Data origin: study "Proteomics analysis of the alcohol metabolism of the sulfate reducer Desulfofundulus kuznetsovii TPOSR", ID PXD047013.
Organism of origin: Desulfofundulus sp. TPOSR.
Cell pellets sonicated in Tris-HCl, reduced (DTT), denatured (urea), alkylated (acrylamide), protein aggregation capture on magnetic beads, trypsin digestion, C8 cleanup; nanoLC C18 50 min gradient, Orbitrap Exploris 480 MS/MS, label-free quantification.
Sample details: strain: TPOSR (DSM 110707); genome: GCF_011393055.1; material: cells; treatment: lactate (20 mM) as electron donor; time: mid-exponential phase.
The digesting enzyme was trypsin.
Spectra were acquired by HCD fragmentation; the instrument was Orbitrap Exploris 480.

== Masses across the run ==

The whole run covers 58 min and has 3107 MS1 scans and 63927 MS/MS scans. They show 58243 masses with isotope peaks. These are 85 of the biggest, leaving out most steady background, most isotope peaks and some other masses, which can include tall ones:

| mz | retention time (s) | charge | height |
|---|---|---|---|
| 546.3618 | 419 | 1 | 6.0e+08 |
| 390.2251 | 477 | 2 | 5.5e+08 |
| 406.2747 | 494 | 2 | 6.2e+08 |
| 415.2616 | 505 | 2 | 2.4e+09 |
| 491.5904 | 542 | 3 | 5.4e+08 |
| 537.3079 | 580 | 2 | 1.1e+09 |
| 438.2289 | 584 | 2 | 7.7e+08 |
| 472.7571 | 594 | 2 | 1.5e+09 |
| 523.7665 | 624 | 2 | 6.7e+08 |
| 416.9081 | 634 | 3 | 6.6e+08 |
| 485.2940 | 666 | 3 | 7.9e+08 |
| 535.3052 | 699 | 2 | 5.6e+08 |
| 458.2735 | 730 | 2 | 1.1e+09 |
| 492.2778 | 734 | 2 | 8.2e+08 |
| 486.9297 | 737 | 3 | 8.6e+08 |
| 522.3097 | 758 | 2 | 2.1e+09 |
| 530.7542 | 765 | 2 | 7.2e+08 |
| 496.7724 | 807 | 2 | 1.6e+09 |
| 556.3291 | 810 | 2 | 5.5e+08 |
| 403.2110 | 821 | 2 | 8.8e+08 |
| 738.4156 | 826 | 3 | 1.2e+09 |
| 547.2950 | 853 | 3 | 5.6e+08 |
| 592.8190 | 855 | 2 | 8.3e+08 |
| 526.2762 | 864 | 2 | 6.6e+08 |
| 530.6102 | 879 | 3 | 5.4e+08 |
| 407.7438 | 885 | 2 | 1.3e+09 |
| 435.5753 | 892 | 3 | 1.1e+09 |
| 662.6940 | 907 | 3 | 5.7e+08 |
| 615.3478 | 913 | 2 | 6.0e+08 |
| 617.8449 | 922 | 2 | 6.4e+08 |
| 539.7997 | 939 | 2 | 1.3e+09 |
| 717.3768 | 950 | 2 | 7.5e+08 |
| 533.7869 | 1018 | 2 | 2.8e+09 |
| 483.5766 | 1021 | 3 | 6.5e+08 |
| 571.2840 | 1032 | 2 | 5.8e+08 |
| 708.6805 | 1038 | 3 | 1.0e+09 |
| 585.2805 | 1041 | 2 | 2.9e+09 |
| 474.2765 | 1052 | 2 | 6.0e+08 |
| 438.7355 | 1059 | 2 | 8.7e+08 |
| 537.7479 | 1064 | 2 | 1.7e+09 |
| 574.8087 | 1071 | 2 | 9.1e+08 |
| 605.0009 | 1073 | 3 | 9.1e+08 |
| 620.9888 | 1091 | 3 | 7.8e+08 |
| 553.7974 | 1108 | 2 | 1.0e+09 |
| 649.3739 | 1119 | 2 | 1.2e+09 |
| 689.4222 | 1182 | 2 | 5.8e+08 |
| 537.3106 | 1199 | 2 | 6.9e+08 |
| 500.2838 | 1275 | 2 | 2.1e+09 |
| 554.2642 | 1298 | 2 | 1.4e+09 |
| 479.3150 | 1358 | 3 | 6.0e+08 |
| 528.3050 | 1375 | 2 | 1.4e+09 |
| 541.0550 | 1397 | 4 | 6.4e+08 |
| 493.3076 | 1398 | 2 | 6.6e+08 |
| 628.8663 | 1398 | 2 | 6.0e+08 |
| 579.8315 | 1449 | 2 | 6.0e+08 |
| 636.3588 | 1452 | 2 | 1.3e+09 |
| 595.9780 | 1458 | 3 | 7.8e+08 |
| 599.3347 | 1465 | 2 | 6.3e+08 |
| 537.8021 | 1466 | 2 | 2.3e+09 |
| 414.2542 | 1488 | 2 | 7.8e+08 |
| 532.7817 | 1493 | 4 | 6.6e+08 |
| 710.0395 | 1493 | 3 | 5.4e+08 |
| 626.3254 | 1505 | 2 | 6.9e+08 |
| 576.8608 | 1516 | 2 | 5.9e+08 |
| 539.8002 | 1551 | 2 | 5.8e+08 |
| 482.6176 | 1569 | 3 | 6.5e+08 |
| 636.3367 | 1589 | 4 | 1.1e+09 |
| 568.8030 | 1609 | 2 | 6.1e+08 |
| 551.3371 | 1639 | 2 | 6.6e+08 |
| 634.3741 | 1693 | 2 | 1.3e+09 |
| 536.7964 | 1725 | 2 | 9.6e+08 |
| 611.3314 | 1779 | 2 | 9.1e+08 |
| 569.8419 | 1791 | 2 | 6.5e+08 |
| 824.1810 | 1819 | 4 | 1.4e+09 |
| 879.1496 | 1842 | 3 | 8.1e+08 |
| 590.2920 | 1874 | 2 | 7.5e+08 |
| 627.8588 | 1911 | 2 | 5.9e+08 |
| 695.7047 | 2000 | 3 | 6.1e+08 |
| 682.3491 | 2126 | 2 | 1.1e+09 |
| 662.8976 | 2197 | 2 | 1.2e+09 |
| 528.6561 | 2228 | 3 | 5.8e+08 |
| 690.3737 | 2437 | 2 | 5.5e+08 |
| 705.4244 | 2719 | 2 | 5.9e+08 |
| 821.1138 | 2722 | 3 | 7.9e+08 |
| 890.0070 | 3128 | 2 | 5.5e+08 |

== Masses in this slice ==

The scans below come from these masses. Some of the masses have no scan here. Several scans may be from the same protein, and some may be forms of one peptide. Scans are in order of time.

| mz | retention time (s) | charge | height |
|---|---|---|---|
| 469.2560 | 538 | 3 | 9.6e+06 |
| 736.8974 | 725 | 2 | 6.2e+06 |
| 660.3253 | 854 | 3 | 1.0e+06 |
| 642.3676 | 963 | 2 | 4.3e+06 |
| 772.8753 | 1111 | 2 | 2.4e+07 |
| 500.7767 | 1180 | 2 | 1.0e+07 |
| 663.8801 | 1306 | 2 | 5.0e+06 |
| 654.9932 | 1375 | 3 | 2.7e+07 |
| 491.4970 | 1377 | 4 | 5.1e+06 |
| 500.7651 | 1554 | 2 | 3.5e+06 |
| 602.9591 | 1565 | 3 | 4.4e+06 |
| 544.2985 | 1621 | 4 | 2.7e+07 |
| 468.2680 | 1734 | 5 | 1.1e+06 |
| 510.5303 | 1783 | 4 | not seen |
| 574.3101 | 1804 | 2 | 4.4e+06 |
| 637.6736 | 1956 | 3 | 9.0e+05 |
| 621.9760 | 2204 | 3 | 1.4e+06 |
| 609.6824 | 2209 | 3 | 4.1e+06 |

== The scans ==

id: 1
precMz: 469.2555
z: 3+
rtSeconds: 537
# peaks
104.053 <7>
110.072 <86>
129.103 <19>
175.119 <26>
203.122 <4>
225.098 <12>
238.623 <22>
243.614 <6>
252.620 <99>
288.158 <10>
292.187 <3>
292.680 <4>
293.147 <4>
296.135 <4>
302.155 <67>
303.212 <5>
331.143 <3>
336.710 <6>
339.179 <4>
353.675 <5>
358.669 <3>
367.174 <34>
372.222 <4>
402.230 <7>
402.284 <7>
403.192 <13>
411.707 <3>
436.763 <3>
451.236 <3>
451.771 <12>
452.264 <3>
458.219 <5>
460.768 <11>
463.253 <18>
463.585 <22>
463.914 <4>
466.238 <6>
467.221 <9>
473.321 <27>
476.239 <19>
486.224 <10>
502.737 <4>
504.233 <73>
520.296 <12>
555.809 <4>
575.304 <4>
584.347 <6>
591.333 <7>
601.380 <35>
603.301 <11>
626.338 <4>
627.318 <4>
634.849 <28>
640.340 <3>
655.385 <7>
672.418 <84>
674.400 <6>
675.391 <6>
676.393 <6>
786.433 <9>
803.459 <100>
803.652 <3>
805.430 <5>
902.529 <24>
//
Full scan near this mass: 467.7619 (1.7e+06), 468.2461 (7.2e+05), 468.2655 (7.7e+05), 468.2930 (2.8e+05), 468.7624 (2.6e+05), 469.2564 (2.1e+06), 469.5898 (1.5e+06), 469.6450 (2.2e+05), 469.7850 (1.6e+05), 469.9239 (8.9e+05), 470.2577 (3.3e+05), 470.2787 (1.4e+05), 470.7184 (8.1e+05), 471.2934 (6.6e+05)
Assignments:
175.119 y1
303.212 y2
402.284 y3
473.321 y4
601.380 y5
672.418 y6
336.710 y6^2
803.459 y7
402.230 y7^2
902.529 y8
451.771 y8^2
520.296 y9^2
555.809 y10^2
591.333 y11^2
634.849 y12^2
225.098 b2
296.135 b3
367.174 b4
504.233 b5
252.620 b5^2
603.301 b6
302.155 b6^2
403.192 b8^2
467.221 b9^2
502.737 b10^2
584.347 y5-NH3
292.680 y5-NH3^2
655.385 y6-NH3
786.433 y7-NH3
626.338 y12-NH3^2
486.224 b5-H2O
243.614 b5-H2O^2
293.147 b6-H2O^2
358.669 b7-H2O^2
458.219 b9-H2O^2
339.179 a4
476.239 a5
575.304 a6
463.253 precursor-H2O^3
463.585 precursor-NH3^3
331.143 internal-MAQ
104.053 imm(M)
110.072 imm(H)
Match: HSAAHVMAQAVKR
Confidence in the match: secure

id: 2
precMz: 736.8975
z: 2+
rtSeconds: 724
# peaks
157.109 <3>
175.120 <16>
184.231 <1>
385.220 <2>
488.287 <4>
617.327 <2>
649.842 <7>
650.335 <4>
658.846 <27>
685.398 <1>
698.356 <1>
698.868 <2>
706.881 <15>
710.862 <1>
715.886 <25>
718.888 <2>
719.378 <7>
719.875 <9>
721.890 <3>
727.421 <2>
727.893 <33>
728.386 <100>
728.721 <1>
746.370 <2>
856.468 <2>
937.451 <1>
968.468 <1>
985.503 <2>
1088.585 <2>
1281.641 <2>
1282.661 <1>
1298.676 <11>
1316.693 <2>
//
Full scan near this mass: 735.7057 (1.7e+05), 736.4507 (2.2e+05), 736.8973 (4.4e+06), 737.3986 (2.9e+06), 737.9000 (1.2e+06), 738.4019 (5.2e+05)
Assignments:
175.120 y1
488.287 y4
617.327 y5
746.370 y6
1316.693 y11
658.846 y11^2
385.220 b3
727.421 b6
856.468 b7
985.503 b8
1298.676 b11
649.842 b11^2
157.109 y1-H2O
650.335 y11-NH3^2
1281.641 b11-NH3
727.893 precursor-H2O^2
728.386 precursor-NH3^2
Match: RVEVSREEALER
Confidence in the match: secure

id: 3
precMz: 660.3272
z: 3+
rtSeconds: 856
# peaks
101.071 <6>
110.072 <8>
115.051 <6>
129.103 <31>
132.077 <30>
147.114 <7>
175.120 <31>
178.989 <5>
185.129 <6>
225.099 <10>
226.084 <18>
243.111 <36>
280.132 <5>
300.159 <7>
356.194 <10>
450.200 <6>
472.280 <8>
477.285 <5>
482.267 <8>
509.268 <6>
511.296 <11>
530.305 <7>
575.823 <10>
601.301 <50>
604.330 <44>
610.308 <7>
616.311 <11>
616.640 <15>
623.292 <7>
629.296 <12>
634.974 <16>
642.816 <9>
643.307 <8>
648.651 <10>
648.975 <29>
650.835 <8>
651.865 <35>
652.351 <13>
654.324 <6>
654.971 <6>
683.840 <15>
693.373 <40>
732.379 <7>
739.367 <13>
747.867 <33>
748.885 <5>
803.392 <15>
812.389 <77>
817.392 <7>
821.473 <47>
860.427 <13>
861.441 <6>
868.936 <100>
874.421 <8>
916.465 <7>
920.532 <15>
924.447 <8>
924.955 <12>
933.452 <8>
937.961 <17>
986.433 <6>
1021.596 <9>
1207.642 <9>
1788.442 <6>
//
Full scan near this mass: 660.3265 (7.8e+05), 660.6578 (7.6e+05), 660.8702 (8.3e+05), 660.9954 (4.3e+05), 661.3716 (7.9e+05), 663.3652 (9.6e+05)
Assignments:
175.120 y1
732.379 y5
509.268 y7^2
610.308 y8^2
683.840 y9^2
747.867 y10^2
812.389 y11^2
868.936 y12^2
243.111 b2
356.194 b3
601.301 y8-H2O^2
739.367 y10-NH3^2
803.392 y11-H2O^2
860.427 y12-NH3^2
924.447 y13-NH3^2
225.099 b2-H2O
226.084 b2-NH3
654.324 precursor-H2O^3
101.071 imm(Q)
110.072 imm(H)
924.955 y13-NH3^2+i
Match: NQLEQFW(+15.99)REEHYKR
Confidence in the match: probable

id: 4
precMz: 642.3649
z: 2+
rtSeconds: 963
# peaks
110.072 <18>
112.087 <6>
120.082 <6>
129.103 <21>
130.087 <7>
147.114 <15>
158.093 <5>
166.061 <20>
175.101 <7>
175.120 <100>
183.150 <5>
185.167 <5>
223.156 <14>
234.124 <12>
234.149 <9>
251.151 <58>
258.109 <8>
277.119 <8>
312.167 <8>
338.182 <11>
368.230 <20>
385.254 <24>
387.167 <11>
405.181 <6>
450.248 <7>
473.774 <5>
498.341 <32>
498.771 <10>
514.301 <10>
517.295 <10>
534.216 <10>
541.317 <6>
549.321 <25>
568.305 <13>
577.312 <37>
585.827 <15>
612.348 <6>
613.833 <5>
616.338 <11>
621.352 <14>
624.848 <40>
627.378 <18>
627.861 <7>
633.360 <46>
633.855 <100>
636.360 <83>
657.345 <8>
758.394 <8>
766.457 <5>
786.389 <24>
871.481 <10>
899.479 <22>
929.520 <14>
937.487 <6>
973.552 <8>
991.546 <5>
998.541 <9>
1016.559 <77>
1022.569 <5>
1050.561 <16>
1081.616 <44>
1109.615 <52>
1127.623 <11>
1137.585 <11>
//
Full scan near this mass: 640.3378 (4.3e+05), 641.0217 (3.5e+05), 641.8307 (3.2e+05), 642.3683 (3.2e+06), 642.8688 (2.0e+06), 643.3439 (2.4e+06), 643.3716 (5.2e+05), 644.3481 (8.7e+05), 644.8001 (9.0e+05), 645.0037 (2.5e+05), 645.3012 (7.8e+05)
Assignments:
175.120 y1
385.254 y3
498.341 y4
627.378 y5
473.774 y7^2
517.295 y8^2
585.827 y9^2
251.151 b2
338.182 b3
657.345 b5
786.389 b6
899.479 b7
450.248 b7^2
498.771 b8^2
1109.615 b9
158.093 y1-NH3
368.230 y3-NH3
766.457 y6-NH3
929.520 y7-NH3
1016.559 y8-NH3
577.312 y9-NH3^2
223.156 a2
758.394 a6
871.481 a7
1081.616 a9
633.360 precursor-H2O^2
633.855 precursor-NH3^2
110.072 imm(H)
112.087 imm(R-NH3)
Match: LHSYRELPIR
Confidence in the match: secure

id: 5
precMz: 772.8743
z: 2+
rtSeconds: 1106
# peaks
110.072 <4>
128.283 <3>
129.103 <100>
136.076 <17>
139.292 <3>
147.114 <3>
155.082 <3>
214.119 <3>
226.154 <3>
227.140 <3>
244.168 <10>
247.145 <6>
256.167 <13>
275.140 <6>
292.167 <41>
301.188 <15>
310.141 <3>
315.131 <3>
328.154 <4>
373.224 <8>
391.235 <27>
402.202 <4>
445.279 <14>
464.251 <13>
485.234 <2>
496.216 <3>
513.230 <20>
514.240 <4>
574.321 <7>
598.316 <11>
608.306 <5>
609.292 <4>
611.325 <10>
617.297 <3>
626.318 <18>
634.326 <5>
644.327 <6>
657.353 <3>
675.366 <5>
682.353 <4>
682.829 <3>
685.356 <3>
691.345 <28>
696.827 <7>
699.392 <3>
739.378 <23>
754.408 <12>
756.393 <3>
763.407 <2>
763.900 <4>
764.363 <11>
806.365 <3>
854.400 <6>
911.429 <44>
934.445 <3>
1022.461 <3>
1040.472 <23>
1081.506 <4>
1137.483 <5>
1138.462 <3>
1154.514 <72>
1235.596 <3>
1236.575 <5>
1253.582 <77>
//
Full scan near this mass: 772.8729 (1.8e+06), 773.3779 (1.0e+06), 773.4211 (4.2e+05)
Assignments:
147.114 y1
244.168 y2
301.188 y3
464.251 y4
611.325 y5
682.353 y6
739.378 y7
854.400 y8
911.429 y9
1040.472 y10
1154.514 y11
1253.582 y12
292.167 b2
391.235 b3
634.326 b5
691.345 b6
806.365 b7
1081.506 b10
129.103 y1-H2O
226.154 y2-H2O
227.140 y2-NH3
1022.461 y10-H2O
1137.483 y11-NH3
682.829 y13-NH3^2
275.140 b2-NH3
373.224 b3-H2O
617.297 b5-NH3
764.363 precursor-NH3^2
155.082 internal-GP
214.119 internal-VN
136.076 imm(Y)
Match: YKVNEGDGAFYGPK
Confidence in the match: secure

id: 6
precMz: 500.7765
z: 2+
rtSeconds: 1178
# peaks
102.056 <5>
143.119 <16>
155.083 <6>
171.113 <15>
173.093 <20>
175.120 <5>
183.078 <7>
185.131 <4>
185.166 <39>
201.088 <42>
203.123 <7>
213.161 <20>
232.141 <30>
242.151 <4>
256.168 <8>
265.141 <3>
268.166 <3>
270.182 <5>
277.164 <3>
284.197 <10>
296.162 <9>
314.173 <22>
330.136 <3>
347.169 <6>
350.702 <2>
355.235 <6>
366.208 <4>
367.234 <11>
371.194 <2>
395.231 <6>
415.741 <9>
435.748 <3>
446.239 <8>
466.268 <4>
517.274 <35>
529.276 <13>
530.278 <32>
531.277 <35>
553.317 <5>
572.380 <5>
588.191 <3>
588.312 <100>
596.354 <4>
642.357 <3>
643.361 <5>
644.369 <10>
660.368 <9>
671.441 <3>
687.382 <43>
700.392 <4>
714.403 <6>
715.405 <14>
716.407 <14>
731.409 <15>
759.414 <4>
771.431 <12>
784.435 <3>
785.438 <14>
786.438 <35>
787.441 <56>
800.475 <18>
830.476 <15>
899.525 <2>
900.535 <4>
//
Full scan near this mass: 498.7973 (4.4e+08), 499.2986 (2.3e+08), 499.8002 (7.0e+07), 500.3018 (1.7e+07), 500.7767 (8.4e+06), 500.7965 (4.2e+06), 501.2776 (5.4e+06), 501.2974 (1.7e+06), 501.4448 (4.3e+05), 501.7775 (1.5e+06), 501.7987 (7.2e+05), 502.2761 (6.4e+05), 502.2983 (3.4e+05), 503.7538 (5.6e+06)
Assignments:
175.120 y1
232.141 y2
347.169 y3
446.239 y4
517.274 y5
588.312 y6
687.382 y7
201.088 b2
314.173 b3
183.078 b2-H2O
296.162 b3-H2O
395.231 b4-H2O
466.268 b5-H2O
102.056 a1
173.093 a2
143.119 internal-VA-CO
171.113 internal-VA
185.131 internal-AL
185.166 internal-LV-CO
213.161 internal-LV
242.151 internal-VAA
284.197 internal-ALV
355.235 internal-ALVA
Match: EALVAAVDGR
Confidence in the match: secure

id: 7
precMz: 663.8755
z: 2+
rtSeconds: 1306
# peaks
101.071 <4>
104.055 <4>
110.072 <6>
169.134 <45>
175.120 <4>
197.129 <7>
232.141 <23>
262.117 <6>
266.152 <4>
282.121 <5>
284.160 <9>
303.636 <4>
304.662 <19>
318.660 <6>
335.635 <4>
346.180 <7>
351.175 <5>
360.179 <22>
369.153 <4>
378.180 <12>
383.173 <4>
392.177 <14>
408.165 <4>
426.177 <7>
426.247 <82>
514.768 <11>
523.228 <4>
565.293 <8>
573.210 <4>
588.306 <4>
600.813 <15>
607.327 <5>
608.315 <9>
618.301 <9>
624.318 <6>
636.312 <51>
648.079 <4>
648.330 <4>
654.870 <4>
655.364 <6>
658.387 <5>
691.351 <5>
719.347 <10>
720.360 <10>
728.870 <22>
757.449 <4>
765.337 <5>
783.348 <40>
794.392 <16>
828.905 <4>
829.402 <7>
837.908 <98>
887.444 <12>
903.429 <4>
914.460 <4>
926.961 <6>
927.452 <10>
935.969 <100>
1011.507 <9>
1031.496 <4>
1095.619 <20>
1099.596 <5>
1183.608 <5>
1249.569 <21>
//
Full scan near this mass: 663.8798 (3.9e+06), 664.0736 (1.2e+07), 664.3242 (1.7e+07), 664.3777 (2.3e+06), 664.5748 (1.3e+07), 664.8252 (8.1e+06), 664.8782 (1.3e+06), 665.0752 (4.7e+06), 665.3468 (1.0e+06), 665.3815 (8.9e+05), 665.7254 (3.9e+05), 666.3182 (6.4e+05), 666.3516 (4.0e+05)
Against scan 6, this peptide measures about 326.20 Da heavier. Recurring here: that scan's y1, y2 and y6.
Assignments:
175.120 y1
232.141 y2
588.306 y6
1095.619 b11
654.870 precursor-H2O^2
655.364 precursor-NH3^2
Match: LGREALVAAVDGR
Confidence in the match: probable
Likely interfering peptide: GSHSGPLM(+15.99)PVSMQQATPSRFDGPPR, 4+, precursor 664.07. Ions: b3 282.121, b4 369.153, b5 426.177, y4 426.247, b6 523.228, b7 636.312, b8 783.348

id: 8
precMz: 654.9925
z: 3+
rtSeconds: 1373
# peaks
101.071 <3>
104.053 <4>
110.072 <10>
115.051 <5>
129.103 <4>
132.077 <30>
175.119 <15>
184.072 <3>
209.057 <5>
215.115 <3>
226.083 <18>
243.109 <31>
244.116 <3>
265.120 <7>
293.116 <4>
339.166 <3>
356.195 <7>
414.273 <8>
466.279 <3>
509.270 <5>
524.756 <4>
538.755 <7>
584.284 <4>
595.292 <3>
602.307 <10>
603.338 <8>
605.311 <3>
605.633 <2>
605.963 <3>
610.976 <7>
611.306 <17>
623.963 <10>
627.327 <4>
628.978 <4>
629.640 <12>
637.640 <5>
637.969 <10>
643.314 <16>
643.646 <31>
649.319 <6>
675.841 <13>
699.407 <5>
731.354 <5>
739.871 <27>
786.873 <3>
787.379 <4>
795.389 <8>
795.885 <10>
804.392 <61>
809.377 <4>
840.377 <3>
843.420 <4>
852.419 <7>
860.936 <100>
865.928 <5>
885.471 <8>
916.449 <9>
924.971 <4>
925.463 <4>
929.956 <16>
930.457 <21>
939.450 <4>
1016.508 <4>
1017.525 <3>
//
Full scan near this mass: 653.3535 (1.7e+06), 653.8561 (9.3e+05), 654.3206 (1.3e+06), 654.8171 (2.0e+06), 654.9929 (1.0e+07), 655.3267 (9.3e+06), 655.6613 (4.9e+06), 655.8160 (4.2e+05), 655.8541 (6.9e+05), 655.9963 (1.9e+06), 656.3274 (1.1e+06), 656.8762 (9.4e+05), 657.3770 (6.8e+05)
Compared with scan 3, the neutral mass is about 16.00 Da lighter. The peaks in common include that scan's b2, b3, y1 and y7^2. Shifted by that mass, divided by the ion's charge: scan 3's y8^2 to 602.307, y9^2 to 675.841, y10^2 to 739.871, y11^2 to 804.392, y12^2 to 860.936.
Assignments:
175.119 y1
466.279 y3
603.338 y4
1017.525 y7
509.270 y7^2
602.307 y8^2
675.841 y9^2
739.871 y10^2
804.392 y11^2
860.936 y12^2
924.971 y13^2
243.109 b2
356.195 b3
843.420 y6-H2O
731.354 y10-NH3^2
795.389 y11-H2O^2
795.885 y11-NH3^2
852.419 y12-NH3^2
916.449 y13-NH3^2
226.083 b2-NH3
339.166 b3-NH3
215.115 a2
649.319 precursor-NH3^3
101.071 imm(Q)
110.072 imm(H)
Match: NQLEQFWREEHYKR
Confidence in the match: secure
Likely interfering peptide: EYMGEGIDPAVK, 2+, precursor 654.81. Ions: b2 293.116, y4 414.273, y7 699.407, y9 885.471, y10 1016.508

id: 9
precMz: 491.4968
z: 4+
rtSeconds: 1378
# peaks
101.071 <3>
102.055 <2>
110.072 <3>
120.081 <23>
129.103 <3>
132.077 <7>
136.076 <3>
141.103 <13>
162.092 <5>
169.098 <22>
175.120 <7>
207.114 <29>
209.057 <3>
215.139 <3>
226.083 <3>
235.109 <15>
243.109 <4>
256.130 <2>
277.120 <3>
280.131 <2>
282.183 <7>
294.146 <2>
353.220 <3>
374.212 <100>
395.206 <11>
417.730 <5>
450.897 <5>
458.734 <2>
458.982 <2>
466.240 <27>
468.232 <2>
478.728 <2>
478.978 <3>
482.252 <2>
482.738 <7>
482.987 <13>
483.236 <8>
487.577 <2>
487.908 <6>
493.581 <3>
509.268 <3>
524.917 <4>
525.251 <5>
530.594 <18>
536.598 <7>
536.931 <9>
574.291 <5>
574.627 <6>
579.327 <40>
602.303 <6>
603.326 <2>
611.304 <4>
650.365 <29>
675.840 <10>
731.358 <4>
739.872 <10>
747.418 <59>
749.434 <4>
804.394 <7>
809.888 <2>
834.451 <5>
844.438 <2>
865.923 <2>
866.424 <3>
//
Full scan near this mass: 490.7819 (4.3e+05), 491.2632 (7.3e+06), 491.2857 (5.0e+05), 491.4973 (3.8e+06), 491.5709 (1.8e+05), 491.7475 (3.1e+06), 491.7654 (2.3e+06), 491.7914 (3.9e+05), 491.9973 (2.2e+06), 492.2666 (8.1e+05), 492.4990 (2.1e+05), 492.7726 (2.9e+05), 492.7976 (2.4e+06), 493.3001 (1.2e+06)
The same neutral mass as scan 8, in a different charge state and at about the same time. Recurring here: that scan's b2, y1, y7^2, y8^2, y9^2, y10^2 and y11^2.
Assignments:
175.120 y1
509.268 y7^2
602.303 y8^2
675.840 y9^2
450.897 y9^3
739.872 y10^2
493.581 y10^3
804.394 y11^2
536.598 y11^3
574.291 y12^3
243.109 b2
731.358 y10-NH3^2
226.083 b2-NH3
101.071 imm(Q)
102.055 imm(E)
110.072 imm(H)
120.081 imm(F)
136.076 imm(Y)
536.931 y11^3+i
574.627 y12^3+i
Match: NQLEQFWREEHYKR
Confidence in the match: secure

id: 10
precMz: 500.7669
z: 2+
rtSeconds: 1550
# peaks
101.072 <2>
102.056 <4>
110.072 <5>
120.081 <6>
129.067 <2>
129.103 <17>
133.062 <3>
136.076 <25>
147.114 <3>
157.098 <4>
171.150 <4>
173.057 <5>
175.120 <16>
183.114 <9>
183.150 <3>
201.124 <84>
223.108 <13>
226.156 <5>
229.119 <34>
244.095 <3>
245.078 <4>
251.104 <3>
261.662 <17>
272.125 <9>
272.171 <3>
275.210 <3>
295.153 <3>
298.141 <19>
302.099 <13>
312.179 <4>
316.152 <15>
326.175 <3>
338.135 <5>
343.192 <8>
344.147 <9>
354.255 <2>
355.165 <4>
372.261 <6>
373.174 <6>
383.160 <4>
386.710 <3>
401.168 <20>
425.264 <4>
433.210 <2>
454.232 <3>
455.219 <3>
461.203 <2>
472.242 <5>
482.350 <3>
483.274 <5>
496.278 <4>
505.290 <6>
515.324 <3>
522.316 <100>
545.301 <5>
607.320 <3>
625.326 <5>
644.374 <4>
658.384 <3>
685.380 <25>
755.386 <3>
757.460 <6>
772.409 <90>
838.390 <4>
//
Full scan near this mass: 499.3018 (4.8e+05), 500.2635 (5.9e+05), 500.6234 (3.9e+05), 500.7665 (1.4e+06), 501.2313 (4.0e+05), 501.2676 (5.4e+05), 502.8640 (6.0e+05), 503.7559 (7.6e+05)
Assignments:
175.120 y1
312.179 y2
425.264 y3
522.316 y4
261.662 y4^2
685.380 y5
343.192 y5^2
772.409 y6
386.710 y6^2
229.119 b2
316.152 b3
295.153 y2-NH3
505.290 y4-NH3
755.386 y6-NH3
298.141 b3-H2O
461.203 b4-H2O
201.124 a2
223.108 internal-SY-CO
251.104 internal-SY
110.072 imm(H)
136.076 imm(Y)
Match: DLSYPLHR
Confidence in the match: secure

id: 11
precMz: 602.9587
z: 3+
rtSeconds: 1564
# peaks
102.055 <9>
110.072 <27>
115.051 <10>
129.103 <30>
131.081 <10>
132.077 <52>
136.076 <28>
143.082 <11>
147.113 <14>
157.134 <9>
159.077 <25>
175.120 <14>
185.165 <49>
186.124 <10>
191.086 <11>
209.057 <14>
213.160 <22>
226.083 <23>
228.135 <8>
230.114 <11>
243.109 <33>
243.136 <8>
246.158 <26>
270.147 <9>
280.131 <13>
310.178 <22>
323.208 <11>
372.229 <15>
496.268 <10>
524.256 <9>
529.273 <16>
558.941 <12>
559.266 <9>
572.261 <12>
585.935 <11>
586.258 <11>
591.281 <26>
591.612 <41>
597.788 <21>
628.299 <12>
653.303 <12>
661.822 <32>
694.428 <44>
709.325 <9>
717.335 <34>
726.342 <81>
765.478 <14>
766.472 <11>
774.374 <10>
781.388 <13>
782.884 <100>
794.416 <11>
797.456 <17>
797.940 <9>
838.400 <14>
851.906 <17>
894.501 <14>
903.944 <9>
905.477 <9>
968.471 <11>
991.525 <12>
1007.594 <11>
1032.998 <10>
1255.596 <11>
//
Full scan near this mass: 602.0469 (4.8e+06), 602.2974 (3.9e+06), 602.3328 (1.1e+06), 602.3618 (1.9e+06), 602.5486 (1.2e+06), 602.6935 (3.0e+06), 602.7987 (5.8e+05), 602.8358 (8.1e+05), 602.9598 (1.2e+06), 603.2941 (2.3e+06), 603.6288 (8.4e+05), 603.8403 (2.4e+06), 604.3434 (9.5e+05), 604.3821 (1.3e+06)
Compared with scan 8, the neutral mass is about 156.10 Da lighter. Recurring here: scan 8's b2. Shifted by that mass, divided by the ion's charge: that scan's y3 to 310.178 (y2 here), y8^2 to 524.256 (y7^2 here), y9^2 to 597.788 (y8^2 here), y10^2 to 661.822 (y9^2 here), y11^2 to 726.342 (y10^2 here).
Assignments:
147.113 y1
310.178 y2
524.256 y7^2
597.788 y8^2
661.822 y9^2
726.342 y10^2
782.884 y11^2
243.109 b2
129.103 y1-H2O
280.131 y4-NH3^2
653.303 y9-NH3^2
717.335 y10-H2O^2
774.374 y11-NH3^2
838.400 y12-NH3^2
226.083 b2-NH3
102.055 imm(E)
110.072 imm(H)
136.076 imm(Y)
Match: NQLEQFWREEHYK
Confidence in the match: secure

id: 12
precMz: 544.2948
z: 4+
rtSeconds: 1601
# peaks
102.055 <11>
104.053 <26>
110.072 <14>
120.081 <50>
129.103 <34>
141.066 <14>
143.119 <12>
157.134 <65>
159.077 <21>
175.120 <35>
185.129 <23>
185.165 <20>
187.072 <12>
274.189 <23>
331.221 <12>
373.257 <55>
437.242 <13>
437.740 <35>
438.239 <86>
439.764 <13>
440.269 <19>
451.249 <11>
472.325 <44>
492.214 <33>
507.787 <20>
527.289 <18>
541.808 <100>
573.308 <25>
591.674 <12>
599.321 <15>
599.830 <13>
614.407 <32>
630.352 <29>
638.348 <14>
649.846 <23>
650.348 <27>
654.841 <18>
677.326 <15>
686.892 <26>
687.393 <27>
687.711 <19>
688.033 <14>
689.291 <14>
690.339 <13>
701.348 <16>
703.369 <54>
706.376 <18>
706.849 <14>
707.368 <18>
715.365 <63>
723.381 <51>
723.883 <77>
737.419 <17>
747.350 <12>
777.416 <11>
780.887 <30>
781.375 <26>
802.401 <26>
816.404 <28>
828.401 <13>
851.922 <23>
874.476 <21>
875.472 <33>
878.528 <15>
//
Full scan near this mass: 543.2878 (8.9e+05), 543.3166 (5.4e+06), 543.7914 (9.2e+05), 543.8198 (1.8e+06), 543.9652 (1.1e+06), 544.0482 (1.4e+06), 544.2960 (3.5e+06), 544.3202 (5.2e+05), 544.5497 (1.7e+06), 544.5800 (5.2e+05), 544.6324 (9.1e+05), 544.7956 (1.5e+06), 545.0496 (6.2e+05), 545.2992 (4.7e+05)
Assignments:
175.120 y1
451.249 y8^2
507.787 y9^2
573.308 y10^2
654.841 y11^2
703.369 y12^2
102.055 a1
104.053 imm(M)
Match: EAQAQKIPYMLVVGDREAR
Confidence in the match: probable

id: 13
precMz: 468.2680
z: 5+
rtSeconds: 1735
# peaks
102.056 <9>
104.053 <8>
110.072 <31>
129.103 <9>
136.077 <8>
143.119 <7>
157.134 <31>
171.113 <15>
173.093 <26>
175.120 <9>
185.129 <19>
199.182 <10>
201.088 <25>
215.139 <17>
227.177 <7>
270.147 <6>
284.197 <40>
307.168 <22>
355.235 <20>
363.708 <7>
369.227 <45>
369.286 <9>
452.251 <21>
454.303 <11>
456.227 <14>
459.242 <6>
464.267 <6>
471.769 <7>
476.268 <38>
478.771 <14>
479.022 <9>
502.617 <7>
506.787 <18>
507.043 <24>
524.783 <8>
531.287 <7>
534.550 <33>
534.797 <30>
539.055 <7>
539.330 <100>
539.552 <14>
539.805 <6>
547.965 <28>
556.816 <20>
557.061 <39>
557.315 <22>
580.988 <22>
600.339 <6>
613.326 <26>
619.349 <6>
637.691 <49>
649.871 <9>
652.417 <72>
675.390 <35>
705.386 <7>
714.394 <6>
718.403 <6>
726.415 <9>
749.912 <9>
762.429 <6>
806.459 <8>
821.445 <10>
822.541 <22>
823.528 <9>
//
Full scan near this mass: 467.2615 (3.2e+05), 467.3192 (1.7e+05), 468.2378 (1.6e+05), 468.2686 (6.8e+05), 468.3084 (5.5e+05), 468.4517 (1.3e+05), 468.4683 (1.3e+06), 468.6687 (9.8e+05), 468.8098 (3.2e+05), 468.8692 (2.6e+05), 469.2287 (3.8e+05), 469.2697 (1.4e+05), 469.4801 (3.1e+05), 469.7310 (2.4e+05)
Assignments:
175.120 y1
476.268 y4
613.326 y5
307.168 y5^2
726.415 y6
363.708 y6^2
821.445 y14^2
547.965 y14^3
580.988 y15^3
637.691 y17^3
675.390 y18^3
718.403 y19^3
185.129 b2
806.459 b15^2
459.242 y4-NH3
619.349 b11-H2O^2
157.134 a2
102.056 imm(E)
104.053 imm(M)
110.072 imm(H)
Match: LAELGLVHRHELSGVLHGLMR
Confidence in the match: probable
Likely interfering peptide: IGIIAVPPR, 2+, precursor 468.31. Ions: b2 171.113, b3 284.197, y3 369.227, y5 539.330, y6 652.417

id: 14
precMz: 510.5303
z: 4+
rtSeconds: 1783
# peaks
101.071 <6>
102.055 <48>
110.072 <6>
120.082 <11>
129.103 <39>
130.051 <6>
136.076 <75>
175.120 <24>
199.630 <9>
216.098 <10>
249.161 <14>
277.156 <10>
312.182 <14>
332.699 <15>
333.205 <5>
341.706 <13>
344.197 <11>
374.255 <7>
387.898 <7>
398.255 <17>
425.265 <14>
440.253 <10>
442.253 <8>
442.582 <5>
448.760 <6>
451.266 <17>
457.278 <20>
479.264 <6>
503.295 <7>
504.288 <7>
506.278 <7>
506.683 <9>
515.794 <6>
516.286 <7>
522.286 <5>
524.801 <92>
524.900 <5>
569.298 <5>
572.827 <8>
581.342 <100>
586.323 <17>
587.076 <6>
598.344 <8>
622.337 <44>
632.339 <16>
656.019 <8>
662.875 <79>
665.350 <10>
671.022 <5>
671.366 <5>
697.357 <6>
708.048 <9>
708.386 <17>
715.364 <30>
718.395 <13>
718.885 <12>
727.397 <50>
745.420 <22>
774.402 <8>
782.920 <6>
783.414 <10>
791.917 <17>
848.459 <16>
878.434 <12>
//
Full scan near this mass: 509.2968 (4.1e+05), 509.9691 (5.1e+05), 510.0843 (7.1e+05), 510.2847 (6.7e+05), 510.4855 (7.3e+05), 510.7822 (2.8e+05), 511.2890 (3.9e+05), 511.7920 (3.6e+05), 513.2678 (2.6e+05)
Assignments:
175.120 y1
374.255 y3
503.295 y4
632.339 y5
745.420 y6
451.266 y7^2
524.801 y8^2
581.342 y9^2
387.898 y9^3
662.875 y10^2
442.253 y10^3
727.397 y11^2
791.917 y12^2
848.459 y13^2
344.197 b3
457.278 b4
586.323 b5
715.364 b6
878.434 b7
622.337 b15^3
515.794 y8-H2O^2
516.286 y8-NH3^2
572.827 y9-NH3^2
718.395 y11-H2O^2
718.885 y11-NH3^2
782.920 y12-H2O^2
440.253 b4-NH3
569.298 b5-NH3
697.357 b6-H2O
506.278 precursor-NH3^4
216.098 internal-SQ
249.161 internal-YL-CO
277.156 internal-YL
101.071 imm(Q)
102.055 imm(E)
120.082 imm(F)
136.076 imm(Y)
Match: KSQLEEYLFRIEEAKR
Confidence in the match: secure

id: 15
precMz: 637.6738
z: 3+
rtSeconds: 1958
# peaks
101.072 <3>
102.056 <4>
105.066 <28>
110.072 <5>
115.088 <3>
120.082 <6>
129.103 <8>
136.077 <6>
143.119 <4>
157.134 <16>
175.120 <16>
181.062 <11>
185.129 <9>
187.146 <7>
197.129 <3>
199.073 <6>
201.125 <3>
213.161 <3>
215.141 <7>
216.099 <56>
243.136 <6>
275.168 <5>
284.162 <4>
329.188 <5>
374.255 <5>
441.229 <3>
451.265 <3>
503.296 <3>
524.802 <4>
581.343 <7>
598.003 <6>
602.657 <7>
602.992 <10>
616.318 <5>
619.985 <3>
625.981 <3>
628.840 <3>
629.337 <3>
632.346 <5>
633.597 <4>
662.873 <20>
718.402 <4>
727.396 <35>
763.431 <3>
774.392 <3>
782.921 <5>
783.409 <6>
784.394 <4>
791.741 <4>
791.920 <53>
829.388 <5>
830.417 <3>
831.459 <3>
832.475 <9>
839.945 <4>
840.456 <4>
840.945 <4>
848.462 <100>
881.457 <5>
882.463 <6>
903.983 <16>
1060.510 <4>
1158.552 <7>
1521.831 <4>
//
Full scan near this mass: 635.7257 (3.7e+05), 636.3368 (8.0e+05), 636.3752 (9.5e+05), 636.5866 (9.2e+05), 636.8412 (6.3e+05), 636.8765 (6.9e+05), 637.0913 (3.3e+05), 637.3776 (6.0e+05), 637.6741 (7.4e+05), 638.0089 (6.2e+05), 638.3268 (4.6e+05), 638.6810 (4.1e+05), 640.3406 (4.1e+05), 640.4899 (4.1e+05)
Compared with scan 14, the neutral mass is about 128.09 Da lighter. Recurring here: that scan's y5, y7^2, y8^2, y9^2, y10^2, y11^2, y12^2 and y13^2. Shifted by that mass: scan 14's b3 to 216.099 (b2 here), b4 to 329.188 (b3 here).
Assignments:
175.120 y1
374.255 y3
503.296 y4
632.346 y5
451.265 y7^2
524.802 y8^2
581.343 y9^2
662.873 y10^2
727.396 y11^2
791.920 y12^2
848.462 y13^2
216.099 b2
329.188 b3
718.402 y11-H2O^2
782.921 y12-H2O^2
783.409 y12-NH3^2
839.945 y13-NH3^2
903.983 y14-NH3^2
199.073 b2-NH3
215.141 internal-LE-CO
243.136 internal-LE
101.072 imm(Q)
102.056 imm(E)
120.082 imm(F)
136.077 imm(Y)
Match: SQLEEYLFRIEEAKR
Confidence in the match: secure

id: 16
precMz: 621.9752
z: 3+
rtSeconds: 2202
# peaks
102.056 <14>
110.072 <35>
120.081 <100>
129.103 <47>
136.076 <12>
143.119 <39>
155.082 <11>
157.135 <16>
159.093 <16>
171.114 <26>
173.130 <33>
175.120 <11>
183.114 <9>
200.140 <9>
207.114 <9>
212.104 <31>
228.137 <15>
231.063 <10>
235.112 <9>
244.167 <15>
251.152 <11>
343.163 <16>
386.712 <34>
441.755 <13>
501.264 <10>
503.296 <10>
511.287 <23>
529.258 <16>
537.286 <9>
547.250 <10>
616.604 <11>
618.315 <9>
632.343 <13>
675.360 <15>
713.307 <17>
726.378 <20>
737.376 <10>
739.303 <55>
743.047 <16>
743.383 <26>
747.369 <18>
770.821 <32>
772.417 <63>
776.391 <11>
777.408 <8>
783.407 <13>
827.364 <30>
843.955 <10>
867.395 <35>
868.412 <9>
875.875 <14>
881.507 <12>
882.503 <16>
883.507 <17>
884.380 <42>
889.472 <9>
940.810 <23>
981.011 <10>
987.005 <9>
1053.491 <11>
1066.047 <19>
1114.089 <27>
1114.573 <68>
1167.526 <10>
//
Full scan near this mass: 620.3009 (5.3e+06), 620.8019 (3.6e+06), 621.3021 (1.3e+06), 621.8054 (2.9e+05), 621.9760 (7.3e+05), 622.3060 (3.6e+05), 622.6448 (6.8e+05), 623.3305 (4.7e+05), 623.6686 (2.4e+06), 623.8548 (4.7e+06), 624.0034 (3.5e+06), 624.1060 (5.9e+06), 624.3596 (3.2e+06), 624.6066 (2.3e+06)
Assignments:
244.167 y2
675.360 y5
772.417 y6
386.712 y6^2
537.286 y9^2
235.112 b2
129.103 y1-H2O
207.114 a2
212.104 internal-GPG
529.258 internal-PFFH
102.056 imm(E)
110.072 imm(H)
120.081 imm(F)
Match: FSIQEEGPGFPFFHPK
Confidence in the match: favoured

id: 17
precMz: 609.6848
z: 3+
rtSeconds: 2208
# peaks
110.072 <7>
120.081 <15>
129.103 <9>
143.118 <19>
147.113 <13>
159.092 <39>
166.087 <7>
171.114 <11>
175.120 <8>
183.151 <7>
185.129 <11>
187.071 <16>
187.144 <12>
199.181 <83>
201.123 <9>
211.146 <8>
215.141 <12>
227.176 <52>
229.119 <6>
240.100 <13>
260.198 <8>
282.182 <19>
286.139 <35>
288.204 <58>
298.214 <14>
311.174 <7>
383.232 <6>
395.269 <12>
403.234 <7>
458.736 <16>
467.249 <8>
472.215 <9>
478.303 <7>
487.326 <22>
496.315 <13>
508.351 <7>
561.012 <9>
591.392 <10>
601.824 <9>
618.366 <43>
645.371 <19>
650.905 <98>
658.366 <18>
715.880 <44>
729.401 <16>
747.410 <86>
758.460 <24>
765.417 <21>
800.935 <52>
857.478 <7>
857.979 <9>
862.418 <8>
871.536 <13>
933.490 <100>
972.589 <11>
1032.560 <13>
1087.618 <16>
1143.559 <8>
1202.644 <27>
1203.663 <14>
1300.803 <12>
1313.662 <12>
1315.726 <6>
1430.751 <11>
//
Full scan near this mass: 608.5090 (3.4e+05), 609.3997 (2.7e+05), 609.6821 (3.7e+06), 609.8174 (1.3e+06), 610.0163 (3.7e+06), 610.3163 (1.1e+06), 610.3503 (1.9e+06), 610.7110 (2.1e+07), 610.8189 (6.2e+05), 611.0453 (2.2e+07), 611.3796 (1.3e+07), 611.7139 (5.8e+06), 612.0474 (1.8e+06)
Assignments:
175.120 y1
288.204 y2
645.371 y5
758.460 y6
871.536 y7
972.589 y8
1087.618 y9
1202.644 y10
601.824 y10^2
1315.726 y11
658.366 y11^2
1430.751 y12
715.880 y12^2
765.417 y13^2
800.935 y14^2
857.478 y15^2
227.176 b2
298.214 b3
199.181 a2
286.139 internal-AVD
857.979 y15^2+i
Match: LLAVDLDDTLLDKNLR
Confidence in the match: secure

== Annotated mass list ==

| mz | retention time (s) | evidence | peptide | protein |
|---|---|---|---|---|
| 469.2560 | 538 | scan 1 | HSAAHVMAQAVKR | thrS |
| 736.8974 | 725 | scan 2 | RVEVSREEALER | thrS |
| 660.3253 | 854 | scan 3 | NQLEQFW(+15.99)REEHYKR | thrS |
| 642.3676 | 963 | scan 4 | LHSYRELPIR | thrS |
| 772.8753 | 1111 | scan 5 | YKVNEGDGAFYGPK | thrS |
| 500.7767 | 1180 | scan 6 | EALVAAVDGR | thrS |
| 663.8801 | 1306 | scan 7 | LGREALVAAVDGR | thrS |
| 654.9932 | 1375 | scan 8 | NQLEQFWREEHYKR | thrS |
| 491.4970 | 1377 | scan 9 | NQLEQFWREEHYKR | thrS |
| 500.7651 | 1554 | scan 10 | DLSYPLHR | thrS |
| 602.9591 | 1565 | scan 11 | NQLEQFWREEHYK | thrS |
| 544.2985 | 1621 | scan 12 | EAQAQKIPYMLVVGDREAR | thrS |
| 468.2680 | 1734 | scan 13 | LAELGLVHRHELSGVLHGLMR | thrS |
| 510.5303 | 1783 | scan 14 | KSQLEEYLFRIEEAKR | thrS |
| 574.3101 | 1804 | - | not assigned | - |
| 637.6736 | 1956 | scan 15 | SQLEEYLFRIEEAKR | thrS |
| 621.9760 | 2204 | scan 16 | FSIQEEGPGFPFFHPK (uncertain) | thrS, if the peptide is right |
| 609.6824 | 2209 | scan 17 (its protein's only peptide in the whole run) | LLAVDLDDTLLDKNLR | Cof-type HAD-IIB family hydrolase (A0A6N7IQD0) (rests on one peptide) |

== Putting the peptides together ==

- Scans 1, 2, 3, 4, 5, 6, 7, 8, 9, 10, 11, 12, 13, 14 and 15: 13 peptides of Threonine--tRNA ligase (thrS, A0A1M6F7E6, Desulfofundulus thermosubterraneus). These scans cover residues 31-43, 46-53, 73-85, 136-147, 225-240, 274-287, 344-374, 450-463 and 582-600 of its 636 residues. Scan 16 may belong here too.